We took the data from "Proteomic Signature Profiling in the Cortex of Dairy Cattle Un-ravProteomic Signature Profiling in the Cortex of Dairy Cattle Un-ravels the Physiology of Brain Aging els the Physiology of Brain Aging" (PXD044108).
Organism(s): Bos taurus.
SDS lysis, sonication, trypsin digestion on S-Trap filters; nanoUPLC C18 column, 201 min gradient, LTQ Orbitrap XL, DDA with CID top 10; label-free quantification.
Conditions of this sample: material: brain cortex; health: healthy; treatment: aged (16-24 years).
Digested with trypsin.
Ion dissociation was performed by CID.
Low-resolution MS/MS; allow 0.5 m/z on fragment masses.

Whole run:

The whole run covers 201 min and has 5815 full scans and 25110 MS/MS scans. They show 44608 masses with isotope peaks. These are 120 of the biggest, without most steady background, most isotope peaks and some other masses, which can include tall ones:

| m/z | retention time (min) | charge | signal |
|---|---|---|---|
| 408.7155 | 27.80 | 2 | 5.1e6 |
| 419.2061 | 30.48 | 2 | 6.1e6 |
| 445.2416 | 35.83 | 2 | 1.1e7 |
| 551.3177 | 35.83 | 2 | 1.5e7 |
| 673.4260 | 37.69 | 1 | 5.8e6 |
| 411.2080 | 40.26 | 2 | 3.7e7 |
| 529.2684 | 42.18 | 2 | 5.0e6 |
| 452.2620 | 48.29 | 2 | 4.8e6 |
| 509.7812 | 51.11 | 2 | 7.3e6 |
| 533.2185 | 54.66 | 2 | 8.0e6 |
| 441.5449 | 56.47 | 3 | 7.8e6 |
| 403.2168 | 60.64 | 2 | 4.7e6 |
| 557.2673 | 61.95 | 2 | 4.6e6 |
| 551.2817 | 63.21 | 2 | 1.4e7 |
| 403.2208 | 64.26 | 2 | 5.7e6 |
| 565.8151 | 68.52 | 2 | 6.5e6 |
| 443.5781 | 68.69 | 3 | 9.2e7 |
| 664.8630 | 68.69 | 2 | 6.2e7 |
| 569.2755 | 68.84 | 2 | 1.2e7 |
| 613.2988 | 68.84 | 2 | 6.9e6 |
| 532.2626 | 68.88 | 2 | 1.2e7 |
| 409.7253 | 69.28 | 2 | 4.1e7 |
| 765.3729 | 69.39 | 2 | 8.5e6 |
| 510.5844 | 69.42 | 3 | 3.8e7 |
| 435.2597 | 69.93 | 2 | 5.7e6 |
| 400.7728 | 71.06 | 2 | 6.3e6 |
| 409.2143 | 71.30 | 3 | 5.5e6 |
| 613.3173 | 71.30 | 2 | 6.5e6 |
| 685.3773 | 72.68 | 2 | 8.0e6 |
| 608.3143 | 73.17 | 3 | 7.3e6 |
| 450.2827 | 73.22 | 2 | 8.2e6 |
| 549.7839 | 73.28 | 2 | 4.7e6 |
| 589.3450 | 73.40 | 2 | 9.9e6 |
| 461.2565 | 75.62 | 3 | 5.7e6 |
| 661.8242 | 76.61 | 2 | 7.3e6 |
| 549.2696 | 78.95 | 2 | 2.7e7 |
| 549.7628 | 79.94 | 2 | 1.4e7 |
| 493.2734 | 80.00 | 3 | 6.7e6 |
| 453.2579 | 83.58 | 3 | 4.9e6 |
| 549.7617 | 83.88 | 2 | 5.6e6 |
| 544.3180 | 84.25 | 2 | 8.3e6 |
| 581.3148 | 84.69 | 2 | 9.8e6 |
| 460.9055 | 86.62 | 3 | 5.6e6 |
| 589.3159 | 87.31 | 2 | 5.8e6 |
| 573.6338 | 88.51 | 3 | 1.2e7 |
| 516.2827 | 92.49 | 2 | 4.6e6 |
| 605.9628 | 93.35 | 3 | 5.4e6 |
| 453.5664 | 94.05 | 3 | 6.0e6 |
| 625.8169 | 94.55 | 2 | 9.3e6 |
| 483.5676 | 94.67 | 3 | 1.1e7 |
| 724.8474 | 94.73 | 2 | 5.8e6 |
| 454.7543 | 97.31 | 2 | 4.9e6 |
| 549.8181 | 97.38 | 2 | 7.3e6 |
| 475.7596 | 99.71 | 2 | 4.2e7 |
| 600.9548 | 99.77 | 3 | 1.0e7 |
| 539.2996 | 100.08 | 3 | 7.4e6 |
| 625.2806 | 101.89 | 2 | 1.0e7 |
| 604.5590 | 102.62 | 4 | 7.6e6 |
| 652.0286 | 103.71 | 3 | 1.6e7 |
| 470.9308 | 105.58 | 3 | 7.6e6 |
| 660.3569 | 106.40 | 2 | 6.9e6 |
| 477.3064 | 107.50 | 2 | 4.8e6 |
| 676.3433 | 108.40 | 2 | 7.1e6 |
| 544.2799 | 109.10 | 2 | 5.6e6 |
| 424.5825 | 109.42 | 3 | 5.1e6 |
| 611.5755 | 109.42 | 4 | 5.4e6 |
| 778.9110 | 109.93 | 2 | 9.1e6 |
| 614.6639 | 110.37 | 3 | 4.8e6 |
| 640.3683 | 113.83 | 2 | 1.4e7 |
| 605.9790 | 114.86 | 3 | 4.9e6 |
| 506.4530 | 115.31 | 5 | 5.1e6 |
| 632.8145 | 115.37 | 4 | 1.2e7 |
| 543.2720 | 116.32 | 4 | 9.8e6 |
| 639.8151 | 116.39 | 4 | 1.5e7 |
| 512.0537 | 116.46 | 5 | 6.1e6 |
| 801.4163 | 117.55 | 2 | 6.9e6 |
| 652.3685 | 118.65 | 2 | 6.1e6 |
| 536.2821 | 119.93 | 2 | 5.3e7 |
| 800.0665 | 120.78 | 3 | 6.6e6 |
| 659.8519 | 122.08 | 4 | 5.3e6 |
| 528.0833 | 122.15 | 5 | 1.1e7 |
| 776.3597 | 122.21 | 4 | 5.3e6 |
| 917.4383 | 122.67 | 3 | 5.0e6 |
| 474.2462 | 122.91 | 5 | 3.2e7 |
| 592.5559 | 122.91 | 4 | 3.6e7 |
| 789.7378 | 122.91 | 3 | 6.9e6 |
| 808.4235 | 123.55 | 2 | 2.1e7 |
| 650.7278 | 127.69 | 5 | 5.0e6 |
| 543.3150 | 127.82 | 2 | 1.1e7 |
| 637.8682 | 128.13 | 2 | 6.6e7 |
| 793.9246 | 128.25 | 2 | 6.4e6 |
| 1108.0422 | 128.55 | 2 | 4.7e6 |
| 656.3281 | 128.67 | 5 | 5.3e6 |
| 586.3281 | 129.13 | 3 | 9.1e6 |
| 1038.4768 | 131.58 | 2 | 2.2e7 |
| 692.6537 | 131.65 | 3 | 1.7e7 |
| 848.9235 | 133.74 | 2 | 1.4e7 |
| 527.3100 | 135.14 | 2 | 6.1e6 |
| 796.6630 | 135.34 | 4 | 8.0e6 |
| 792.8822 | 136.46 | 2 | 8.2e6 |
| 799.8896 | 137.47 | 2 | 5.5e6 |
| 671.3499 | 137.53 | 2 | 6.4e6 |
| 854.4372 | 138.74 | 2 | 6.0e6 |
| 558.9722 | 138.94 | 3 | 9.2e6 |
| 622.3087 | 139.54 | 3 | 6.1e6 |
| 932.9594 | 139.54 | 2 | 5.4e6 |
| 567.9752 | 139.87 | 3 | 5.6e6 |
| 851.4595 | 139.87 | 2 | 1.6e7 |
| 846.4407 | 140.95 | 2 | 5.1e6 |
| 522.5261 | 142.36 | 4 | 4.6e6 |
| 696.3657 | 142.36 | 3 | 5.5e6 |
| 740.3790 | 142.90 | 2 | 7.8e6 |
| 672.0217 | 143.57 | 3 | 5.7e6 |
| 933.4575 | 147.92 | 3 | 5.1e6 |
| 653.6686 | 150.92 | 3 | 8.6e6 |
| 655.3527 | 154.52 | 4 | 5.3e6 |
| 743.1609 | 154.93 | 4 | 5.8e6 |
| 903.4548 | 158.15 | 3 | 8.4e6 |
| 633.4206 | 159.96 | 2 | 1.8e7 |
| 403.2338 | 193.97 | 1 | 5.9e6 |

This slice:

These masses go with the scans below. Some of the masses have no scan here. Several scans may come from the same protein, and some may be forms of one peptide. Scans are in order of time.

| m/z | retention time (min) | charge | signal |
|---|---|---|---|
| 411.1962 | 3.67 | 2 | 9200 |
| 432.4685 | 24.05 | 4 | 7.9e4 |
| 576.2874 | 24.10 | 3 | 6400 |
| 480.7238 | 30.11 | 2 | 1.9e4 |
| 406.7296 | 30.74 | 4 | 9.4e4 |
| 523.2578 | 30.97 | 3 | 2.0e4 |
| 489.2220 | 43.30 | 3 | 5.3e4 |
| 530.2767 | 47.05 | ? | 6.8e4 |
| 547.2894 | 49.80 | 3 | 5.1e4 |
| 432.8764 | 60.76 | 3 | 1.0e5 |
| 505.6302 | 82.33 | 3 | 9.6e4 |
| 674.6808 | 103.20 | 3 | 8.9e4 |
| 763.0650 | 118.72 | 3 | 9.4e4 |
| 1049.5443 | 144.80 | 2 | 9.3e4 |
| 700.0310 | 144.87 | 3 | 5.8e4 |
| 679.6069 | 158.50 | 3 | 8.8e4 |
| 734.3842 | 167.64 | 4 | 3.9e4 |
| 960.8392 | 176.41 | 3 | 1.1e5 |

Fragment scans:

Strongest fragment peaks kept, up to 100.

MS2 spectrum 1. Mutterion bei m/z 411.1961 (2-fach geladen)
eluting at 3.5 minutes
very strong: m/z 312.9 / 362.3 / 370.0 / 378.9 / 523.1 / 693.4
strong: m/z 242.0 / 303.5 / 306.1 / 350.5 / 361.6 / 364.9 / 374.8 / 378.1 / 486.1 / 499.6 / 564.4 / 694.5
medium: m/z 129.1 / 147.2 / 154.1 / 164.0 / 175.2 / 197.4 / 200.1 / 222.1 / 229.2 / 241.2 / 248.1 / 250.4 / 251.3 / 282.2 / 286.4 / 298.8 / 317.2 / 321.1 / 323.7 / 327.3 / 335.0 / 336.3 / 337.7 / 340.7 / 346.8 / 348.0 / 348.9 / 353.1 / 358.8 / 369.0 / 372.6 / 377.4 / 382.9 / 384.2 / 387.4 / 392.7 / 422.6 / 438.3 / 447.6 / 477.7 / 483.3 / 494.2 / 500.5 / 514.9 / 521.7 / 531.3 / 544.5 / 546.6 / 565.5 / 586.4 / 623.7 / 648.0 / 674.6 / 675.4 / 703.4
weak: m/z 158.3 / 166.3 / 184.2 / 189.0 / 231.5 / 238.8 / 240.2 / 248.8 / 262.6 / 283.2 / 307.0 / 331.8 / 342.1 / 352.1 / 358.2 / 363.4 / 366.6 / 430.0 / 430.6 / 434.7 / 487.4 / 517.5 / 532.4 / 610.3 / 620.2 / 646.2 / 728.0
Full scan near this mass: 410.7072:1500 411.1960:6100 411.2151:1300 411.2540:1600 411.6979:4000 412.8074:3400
Interpretation: QLGC(+57.02)TDK - 90%
Interpreted peaks: y1 147.2, y4 523.1, y6 693.4, b2 242.0, y6 isotope 694.5

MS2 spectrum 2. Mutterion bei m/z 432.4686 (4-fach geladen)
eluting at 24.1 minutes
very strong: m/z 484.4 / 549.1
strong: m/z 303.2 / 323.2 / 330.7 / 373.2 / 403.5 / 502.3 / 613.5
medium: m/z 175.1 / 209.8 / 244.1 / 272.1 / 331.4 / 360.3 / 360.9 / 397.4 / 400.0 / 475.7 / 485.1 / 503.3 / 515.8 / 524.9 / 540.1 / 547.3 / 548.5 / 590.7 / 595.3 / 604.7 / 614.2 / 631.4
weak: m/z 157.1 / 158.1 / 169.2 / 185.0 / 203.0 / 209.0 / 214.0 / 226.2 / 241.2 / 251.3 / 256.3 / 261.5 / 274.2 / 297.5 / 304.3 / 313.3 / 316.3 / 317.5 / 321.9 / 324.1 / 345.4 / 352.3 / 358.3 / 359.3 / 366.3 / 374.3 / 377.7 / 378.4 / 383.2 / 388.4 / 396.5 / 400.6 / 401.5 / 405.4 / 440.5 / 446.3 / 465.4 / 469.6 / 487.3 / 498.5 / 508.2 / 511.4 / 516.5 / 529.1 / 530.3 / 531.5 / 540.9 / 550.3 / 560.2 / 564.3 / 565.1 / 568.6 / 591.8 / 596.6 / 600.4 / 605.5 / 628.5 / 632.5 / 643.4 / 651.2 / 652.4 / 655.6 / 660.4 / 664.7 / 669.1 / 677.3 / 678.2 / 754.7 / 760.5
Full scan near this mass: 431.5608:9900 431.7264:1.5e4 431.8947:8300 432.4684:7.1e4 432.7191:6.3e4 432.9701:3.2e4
Interpretation: RSEEEEGRPQEKPR - 99%
Interpreted peaks: y1 175.1, y2 272.1, y8++ 484.4, y8+++ 323.2, y9++ 549.1, y10++ 613.5, b2 244.1, b3 373.2, b4 502.3, b5 631.4, b5++ 316.3, b11++ 664.7, b4-NH3 485.1, b3 isotope 374.3, b4 isotope 503.3, b5 isotope 632.5

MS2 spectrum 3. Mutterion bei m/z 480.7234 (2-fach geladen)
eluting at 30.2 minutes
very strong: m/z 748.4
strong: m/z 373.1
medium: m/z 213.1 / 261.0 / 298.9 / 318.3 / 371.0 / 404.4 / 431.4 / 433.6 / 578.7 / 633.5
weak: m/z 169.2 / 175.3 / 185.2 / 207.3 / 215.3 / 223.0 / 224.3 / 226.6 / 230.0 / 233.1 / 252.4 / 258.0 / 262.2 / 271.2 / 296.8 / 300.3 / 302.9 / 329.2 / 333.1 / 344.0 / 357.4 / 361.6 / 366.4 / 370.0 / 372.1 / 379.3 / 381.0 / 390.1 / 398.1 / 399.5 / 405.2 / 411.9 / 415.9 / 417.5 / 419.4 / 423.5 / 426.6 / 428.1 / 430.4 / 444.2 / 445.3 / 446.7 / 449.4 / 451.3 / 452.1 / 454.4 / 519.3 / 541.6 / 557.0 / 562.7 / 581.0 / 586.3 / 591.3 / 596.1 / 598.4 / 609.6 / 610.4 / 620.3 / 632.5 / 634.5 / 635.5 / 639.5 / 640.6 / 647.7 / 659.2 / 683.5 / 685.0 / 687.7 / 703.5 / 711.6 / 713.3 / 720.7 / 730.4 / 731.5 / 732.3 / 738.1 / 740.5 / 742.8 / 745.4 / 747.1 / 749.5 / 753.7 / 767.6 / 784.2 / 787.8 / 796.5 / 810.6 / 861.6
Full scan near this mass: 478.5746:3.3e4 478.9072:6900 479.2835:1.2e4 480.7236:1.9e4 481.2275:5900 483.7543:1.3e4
Interpretation: VLDNDGGDR - 99%
Interpreted peaks: y1 175.3, y4 404.4, y5 519.3, y6 633.5, y7 748.4, y8++ 431.4, b2 213.1, a3 300.3, y6 isotope 634.5, y7 isotope 749.5

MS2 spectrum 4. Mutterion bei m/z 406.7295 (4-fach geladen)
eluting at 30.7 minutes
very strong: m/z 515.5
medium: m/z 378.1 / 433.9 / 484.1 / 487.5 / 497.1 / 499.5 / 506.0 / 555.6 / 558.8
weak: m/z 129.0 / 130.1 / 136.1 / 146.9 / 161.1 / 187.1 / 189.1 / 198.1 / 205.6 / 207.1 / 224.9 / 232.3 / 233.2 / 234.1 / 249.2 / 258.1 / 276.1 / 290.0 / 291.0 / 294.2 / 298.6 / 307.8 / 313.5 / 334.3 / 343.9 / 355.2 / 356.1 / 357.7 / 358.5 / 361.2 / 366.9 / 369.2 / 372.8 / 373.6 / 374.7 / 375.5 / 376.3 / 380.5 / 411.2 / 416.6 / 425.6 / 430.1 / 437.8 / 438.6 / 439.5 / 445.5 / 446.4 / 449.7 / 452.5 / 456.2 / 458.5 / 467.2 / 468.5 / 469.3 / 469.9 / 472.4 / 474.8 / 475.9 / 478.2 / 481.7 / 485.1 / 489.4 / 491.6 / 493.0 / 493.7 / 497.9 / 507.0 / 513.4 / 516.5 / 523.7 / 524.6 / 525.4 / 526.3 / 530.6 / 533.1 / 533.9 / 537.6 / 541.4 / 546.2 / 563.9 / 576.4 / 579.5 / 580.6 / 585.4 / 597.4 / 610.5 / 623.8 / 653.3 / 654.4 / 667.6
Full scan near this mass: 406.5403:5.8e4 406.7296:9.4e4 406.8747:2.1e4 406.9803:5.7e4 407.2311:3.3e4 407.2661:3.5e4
Interpretation: RPRPTTVTTVHSGSK - 99%
Interpreted peaks: y4 378.1, y5 515.5, y5++ 258.1, b9++ 506.0, b10++ 555.6, y5 isotope 516.5

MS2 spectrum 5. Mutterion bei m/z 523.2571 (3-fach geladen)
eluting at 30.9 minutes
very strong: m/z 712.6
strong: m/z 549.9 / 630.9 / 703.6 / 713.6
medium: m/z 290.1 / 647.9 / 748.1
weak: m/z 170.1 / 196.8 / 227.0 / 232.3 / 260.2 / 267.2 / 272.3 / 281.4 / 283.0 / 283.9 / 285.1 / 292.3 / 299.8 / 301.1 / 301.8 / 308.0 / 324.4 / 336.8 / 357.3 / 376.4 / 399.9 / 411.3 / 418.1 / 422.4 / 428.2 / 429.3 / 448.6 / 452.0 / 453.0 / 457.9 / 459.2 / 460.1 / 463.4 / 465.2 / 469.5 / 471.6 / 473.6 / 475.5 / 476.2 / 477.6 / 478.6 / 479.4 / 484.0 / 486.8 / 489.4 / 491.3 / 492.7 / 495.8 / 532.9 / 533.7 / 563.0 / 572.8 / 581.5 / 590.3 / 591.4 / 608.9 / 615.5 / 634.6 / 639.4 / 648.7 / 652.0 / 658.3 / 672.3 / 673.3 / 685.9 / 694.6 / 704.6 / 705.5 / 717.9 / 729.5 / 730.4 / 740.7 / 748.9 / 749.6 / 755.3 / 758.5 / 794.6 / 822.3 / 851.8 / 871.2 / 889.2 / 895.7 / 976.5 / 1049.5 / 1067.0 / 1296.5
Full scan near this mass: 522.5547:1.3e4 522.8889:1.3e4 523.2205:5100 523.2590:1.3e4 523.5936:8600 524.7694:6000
Interpretation: DC(+57.02)NPQGPRRNTPR - 90%
Interpreted peaks: y2 272.3, b8++ 463.4, y12-H2O++ 717.9

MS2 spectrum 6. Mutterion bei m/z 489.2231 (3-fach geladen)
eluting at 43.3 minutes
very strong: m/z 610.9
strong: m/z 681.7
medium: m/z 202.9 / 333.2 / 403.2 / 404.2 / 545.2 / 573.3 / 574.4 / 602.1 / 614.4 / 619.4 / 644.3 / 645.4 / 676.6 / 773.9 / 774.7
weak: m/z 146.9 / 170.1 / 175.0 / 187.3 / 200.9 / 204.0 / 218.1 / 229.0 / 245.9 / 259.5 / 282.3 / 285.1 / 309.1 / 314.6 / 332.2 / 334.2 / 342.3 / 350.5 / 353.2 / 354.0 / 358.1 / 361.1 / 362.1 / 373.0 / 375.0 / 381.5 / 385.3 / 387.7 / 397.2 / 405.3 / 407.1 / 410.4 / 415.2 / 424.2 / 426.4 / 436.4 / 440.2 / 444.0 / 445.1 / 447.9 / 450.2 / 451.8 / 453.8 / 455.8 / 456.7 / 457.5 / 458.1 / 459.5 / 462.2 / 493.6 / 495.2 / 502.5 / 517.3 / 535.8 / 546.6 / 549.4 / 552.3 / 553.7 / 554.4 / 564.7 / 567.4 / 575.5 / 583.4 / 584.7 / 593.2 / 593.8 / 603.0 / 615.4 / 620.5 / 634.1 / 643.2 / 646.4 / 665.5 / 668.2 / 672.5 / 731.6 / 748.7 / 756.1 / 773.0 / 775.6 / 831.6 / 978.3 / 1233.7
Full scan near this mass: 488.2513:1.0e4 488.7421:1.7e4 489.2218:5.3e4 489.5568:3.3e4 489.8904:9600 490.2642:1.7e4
Interpretation: NMNKDDEEEITK - 99%
Interpreted peaks: y3 361.1, y5 619.4, y8 978.3, y10++ 610.9, y11++ 676.6, a2 218.1, a3 332.2, y5 isotope 620.5

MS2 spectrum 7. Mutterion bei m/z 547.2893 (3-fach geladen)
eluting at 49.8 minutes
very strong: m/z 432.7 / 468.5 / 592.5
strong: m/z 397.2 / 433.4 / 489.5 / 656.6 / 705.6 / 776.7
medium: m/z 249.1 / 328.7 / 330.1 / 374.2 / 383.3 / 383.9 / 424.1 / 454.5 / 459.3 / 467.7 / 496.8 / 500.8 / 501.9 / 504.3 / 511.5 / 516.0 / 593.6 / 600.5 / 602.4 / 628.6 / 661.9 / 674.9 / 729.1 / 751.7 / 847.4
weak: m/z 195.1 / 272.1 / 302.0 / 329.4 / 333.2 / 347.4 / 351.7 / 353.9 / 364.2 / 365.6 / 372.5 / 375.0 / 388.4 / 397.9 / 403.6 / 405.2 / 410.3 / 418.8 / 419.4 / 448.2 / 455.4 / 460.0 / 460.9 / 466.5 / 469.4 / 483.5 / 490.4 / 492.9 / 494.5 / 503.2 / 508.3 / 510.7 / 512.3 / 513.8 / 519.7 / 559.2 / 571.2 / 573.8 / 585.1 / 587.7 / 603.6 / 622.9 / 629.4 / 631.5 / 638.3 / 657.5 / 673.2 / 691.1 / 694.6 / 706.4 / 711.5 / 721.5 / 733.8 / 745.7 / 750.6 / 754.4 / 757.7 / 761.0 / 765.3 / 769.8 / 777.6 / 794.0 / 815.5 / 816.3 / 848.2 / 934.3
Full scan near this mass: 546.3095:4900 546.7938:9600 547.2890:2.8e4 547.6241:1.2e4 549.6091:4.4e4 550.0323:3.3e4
Interpretation: ERELQHAALGSTATR - 99%
Interpreted peaks: y3 347.4, y6 592.5, y7 705.6, y8 776.7, y10++ 492.9, b5 656.6, b7++ 432.7, b8++ 468.5, b14+++ 489.5, b4-NH3 511.5, b6++ or b3-H2O 397.2, b4-NH3 isotope 512.3, y6 isotope 593.6, b5 isotope 657.5, y7 isotope 706.4, y8 isotope 777.6

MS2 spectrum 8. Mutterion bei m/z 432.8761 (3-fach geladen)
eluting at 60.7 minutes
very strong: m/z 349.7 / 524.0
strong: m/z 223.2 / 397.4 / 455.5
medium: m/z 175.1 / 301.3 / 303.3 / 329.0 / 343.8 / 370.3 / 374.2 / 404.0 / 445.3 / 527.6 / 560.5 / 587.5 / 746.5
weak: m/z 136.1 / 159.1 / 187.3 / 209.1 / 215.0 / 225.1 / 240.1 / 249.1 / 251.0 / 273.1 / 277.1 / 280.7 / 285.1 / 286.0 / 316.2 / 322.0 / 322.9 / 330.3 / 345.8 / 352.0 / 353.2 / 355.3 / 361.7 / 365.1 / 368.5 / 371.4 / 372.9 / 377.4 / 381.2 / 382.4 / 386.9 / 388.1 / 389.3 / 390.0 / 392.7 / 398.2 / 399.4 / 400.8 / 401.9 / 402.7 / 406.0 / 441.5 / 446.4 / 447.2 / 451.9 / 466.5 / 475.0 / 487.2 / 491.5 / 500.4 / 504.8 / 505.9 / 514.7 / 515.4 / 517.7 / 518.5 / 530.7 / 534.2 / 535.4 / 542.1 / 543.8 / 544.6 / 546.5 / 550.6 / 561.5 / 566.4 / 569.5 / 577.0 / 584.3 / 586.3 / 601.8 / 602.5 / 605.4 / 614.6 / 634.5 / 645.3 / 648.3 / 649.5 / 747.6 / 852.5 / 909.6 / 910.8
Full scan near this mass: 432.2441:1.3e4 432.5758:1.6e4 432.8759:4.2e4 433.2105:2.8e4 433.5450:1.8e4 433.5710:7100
Interpretation: SYHYWDAAKR - 99%
Interpreted peaks: y1 175.1, y2 303.3, y4 445.3, y5 560.5, y6 746.5, y7++ 455.5, y8++ 524.0, y8+++ 349.7, y9+++ 404.0, b3 388.1, b6 852.5, y8-H2O+++ 343.8, b3-H2O 370.3, a2 223.2, y3 or y6++ 374.2, Y immonium 136.1, W immonium 159.1, b3-H2O isotope 371.4, y4 isotope 446.4, y5 isotope 561.5, y6 isotope 747.6

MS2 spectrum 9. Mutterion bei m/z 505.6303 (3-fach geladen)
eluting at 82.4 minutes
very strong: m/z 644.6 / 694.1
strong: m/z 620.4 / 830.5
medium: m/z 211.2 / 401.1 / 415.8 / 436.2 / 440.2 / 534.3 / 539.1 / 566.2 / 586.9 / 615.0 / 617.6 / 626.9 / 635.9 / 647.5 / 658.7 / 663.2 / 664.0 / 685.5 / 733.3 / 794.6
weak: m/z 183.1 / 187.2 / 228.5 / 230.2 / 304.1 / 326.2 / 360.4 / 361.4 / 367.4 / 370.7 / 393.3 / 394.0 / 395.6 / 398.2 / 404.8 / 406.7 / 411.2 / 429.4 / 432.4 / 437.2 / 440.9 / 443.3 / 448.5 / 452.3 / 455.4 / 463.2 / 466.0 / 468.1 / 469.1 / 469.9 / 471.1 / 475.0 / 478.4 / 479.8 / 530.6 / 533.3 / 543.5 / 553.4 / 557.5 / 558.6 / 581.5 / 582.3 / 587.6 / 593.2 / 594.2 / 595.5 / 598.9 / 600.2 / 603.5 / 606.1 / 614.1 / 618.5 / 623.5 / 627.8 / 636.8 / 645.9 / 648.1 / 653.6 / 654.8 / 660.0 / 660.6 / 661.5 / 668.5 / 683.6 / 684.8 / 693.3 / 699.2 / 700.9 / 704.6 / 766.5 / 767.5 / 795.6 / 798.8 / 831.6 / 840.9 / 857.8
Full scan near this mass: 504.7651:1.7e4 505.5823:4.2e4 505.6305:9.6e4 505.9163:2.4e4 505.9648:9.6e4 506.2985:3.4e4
Interpretation: KVDLTKPLIATC(+57.02)R - 99%
Interpreted peaks: y3 436.2, y5 620.4, y7 830.5, y7++ 415.8, y10++ 586.9, y11++ 644.6, y12++ 694.1, b5 557.5, b6 685.5, b2-NH3 211.2, b3-NH3 326.2, y3 isotope 437.2, y7 isotope 831.6

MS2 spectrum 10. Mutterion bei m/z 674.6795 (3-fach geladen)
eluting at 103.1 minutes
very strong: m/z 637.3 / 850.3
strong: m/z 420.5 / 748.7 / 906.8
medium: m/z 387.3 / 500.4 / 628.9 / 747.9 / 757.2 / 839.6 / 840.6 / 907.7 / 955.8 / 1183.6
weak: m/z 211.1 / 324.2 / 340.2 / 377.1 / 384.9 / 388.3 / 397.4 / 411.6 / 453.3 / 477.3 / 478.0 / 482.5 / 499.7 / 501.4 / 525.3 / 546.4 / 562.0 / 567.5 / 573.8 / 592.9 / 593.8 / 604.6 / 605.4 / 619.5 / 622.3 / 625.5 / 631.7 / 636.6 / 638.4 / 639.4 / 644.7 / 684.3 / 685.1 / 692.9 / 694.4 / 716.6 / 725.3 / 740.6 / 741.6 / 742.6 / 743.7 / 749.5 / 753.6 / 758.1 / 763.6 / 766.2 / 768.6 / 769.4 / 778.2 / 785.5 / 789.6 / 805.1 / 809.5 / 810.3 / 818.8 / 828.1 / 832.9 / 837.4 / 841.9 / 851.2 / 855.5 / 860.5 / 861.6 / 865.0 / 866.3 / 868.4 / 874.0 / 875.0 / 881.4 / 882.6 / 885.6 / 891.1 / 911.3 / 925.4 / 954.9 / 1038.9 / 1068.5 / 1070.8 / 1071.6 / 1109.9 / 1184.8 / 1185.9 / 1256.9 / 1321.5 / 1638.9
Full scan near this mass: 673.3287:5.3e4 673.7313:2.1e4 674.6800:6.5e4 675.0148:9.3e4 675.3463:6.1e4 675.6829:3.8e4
Interpretation: LPLWQQAC(+57.02)ADPNKIPDR - 99%
Interpreted peaks: y3 387.3, y4 500.4, y6 742.6, y7 839.6, y7++ 420.5, y8++ 478.0, y11++ 628.9, y13++ 757.2, y14++ 850.3, y15++ 906.8, y16+++ 637.3, b9 1068.5, b10 1183.6, b14++ 818.8, y13-H2O++ 747.9, y3 isotope 388.3, y4 isotope 501.4, y6 isotope 743.7, y7 isotope 840.6, b10 isotope 1184.8

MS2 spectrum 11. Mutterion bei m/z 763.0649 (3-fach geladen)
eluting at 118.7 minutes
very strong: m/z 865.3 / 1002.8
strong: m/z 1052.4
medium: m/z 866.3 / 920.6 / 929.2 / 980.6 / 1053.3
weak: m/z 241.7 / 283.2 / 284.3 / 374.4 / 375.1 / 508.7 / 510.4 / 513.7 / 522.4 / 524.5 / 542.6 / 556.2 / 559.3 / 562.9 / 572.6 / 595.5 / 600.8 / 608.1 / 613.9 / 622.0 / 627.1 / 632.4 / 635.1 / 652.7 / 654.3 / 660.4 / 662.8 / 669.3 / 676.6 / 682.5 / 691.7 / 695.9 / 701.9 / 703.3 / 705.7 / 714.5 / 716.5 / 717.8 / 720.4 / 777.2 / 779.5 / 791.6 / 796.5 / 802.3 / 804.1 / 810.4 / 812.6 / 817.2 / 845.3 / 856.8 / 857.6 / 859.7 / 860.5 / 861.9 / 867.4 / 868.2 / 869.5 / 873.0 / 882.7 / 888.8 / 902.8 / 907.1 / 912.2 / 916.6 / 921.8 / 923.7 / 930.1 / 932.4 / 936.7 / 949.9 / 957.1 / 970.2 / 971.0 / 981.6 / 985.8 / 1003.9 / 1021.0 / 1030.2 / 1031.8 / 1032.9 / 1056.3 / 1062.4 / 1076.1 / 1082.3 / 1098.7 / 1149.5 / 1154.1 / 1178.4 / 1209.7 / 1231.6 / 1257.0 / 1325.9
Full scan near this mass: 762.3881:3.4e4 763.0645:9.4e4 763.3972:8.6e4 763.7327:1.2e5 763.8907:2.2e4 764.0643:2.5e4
Interpretation: ALVFQPVTELKEQTDFEHR - 99%
Interpreted peaks: y5 703.3, y7 932.4, y9++ 595.5, y11++ 716.5, y14++ 865.3, y15++ 929.2, y16++ 1002.8, y17++ 1052.4, b3 284.3, b9 985.8, b10 1098.7

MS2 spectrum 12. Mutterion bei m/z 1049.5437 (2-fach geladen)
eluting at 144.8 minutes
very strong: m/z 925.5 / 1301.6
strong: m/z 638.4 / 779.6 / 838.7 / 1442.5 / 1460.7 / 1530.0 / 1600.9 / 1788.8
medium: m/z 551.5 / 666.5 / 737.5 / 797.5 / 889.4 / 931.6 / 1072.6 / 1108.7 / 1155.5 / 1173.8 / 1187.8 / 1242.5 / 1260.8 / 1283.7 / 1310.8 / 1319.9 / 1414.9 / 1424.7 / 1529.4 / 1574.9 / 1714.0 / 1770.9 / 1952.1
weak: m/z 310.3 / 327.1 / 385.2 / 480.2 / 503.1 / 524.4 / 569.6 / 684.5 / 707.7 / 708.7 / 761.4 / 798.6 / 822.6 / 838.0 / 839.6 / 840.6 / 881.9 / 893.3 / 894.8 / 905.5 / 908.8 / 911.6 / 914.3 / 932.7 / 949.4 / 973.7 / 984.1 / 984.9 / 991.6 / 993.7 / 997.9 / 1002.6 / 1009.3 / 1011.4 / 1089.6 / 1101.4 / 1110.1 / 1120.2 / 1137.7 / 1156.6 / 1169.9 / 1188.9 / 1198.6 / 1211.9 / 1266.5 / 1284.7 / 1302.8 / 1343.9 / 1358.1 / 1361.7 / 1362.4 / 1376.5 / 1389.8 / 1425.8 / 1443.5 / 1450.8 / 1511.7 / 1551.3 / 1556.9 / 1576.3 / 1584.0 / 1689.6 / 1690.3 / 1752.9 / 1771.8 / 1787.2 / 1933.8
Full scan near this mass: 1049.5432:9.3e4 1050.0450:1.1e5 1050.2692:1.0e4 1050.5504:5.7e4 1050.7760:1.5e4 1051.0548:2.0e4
Interpretation: ATVLLADINDFSTVNDVYK - 99%
Interpreted peaks: y2 310.3, y4 524.4, y5 638.4, y6 737.5, y7 838.7, y8 925.5, y9 1072.6, y10 1187.8, y11 1301.6, y12 1414.9, y13 1530.0, y14 1600.9, y15 1714.0, y16++ 914.3, b4 385.2, b6 569.6, b7 684.5, b8 797.5, b9 911.6, b11 1173.8, b12 1260.8, b13 1361.7, b14 1460.7, b15 1574.9, b17 1788.8, b18 1952.1, y11-H2O 1283.7, y13-H2O 1511.7, b6-H2O 551.5, b7-H2O 666.5, b8-H2O 779.6, b11-H2O 1155.5, b13-H2O 1343.9, b15-H2O 1556.9, b17-H2O 1770.9, b8 isotope 798.6, y7 isotope 839.6, y10 isotope 1188.9, y11-H2O isotope 1284.7

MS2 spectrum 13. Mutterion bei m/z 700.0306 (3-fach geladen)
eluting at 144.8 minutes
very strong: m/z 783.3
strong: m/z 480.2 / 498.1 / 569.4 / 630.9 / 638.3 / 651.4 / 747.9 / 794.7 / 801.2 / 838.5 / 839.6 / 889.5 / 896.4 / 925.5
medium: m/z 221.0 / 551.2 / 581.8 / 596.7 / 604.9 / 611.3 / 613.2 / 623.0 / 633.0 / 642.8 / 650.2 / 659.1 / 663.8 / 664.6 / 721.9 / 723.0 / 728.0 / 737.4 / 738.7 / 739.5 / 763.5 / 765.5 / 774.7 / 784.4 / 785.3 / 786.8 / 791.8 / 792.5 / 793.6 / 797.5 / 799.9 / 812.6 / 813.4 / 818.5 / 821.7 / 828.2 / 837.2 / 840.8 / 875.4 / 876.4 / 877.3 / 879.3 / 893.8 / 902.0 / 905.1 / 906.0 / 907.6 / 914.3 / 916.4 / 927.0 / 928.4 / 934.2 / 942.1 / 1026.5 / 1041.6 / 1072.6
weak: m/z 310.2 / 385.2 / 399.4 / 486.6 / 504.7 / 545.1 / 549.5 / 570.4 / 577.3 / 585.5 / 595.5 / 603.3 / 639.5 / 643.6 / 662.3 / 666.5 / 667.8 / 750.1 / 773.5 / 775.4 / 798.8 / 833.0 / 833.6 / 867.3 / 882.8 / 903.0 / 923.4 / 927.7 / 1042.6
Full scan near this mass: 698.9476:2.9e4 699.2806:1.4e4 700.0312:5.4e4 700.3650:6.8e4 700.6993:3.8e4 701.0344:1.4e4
The same neutral mass as scan 12, in a different charge state and at about the same time. Recurring here: that scan's b6, b8, y2, y5, y6, y7, y8 and y9.
Interpretation: ATVLLADINDFSTVNDVYK - 99%
Interpreted peaks: y2 310.2, y5 638.3, y6 737.4, y7 838.5, y8 925.5, y9 1072.6, y11++ 651.4, y13++ 765.5, y14++ 801.2, b4 385.2, b6 569.4, b8 797.5, b10 1026.5, b12++ 630.9, b6 isotope 570.4

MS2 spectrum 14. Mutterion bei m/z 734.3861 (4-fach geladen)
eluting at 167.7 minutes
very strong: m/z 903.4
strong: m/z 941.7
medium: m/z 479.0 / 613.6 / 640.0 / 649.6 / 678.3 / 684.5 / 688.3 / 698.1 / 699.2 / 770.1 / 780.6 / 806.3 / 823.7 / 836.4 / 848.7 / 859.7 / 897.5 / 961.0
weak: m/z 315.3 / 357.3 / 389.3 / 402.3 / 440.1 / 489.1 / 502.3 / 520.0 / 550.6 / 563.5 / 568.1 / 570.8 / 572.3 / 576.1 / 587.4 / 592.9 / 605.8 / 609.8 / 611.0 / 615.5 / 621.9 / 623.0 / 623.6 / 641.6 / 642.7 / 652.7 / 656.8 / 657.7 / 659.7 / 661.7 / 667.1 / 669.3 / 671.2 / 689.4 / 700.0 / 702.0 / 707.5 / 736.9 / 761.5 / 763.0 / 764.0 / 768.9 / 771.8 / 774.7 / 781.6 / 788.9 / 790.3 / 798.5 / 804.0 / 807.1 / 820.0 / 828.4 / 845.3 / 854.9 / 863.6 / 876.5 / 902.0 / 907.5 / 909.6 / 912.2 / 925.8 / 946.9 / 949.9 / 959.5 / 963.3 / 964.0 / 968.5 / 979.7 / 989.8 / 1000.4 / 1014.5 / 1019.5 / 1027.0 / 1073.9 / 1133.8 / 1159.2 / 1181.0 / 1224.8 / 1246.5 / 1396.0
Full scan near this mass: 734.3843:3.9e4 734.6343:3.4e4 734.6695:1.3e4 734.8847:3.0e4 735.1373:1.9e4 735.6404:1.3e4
Interpretation: INMC(+57.02)GLTTKNLEYVATSIHEAVTKIQ - 99%
Interpreted peaks: y12++ 649.6, y13++ 699.2, y14++ 780.6, y15++ 845.3, y22+++ 806.3, y23+++ 859.7, y24+++ 903.4, b5 576.1, b7 790.3, b9 1019.5, b10 1133.8, b11 1246.5, b12++ 688.3, b13++ 770.1, b15++ 854.9, y8-H2O 907.5

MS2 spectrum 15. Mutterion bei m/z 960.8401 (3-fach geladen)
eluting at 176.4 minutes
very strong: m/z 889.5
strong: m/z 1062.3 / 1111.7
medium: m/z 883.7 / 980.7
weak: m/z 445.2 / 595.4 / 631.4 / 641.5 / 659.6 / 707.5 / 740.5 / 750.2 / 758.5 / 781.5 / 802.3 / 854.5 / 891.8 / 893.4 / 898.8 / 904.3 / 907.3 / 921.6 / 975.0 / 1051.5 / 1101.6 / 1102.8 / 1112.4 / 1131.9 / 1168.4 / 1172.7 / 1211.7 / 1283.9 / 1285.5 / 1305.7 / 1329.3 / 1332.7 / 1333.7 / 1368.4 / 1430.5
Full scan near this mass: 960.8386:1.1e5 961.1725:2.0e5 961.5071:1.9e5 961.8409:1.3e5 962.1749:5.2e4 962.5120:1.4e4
Interpretation: DVPFSIVYFPLFANLNELGRPASGEK - 90%
Interpreted peaks: y17++ 907.3, y18++ 980.7, y19++ 1062.3, y20++ 1111.7, y21++ 1168.4, y22++ 1211.7, y24++ 1333.7, y24+++ 889.5, b8 921.6, y24-H2O+++ 883.7, b6-H2O 641.5, b9-NH3 1051.5, b17-H2O++ 975.0

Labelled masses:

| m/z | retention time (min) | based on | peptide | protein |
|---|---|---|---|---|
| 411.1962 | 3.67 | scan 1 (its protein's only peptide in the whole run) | QLGC(+57.02)TDK | CD163 (rests on one peptide) |
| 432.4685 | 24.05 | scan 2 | RSEEEEGRPQEKPR | KIAA0513 (A0A3Q1MHA5) |
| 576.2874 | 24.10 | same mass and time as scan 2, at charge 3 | RSEEEEGRPQEKPR | KIAA0513 (A0A3Q1MHA5) |
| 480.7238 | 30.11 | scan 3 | VLDNDGGDR | BAIAP2 |
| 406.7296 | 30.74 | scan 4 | RPRPTTVTTVHSGSK | CAMK1D |
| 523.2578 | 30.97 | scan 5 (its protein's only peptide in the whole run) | DC(+57.02)NPQGPRRNTPR | ZSCAN2 (rests on one peptide) |
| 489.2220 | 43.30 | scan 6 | NMNKDDEEEITK | TNC |
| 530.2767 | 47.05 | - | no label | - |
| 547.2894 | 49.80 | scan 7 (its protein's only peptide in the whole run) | ERELQHAALGSTATR | SCAMP3 (rests on one peptide) |
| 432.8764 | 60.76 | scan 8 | SYHYWDAAKR | GOT1 |
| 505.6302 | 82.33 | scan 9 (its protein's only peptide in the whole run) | KVDLTKPLIATC(+57.02)R | TST (rests on one peptide) |
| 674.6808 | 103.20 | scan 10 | LPLWQQAC(+57.02)ADPNKIPDR | BAIAP2 |
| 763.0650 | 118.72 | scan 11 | ALVFQPVTELKEQTDFEHR | PFKM |
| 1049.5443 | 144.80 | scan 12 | ATVLLADINDFSTVNDVYK | RIDA |
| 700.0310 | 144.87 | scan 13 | ATVLLADINDFSTVNDVYK | RIDA |
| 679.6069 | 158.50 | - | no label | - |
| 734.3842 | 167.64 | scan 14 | INMC(+57.02)GLTTKNLEYVATSIHEAVTKIQ | GOT1 |
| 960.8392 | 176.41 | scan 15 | DVPFSIVYFPLFANLNELGRPASGEK | SLC25A22 |

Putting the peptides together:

- Scans 3 and 10: 2 peptides of BAR/IMD domain-containing adapter protein 2 (BAIAP2, Q5EAD0). These scans cover residues 223-239 and 435-443 of its 521 residues.
- Scans 8 and 14: 2 peptides of Aspartate aminotransferase, cytoplasmic (GOT1, P33097). These scans cover residues 158-167 and 388-413 of its 413 residues.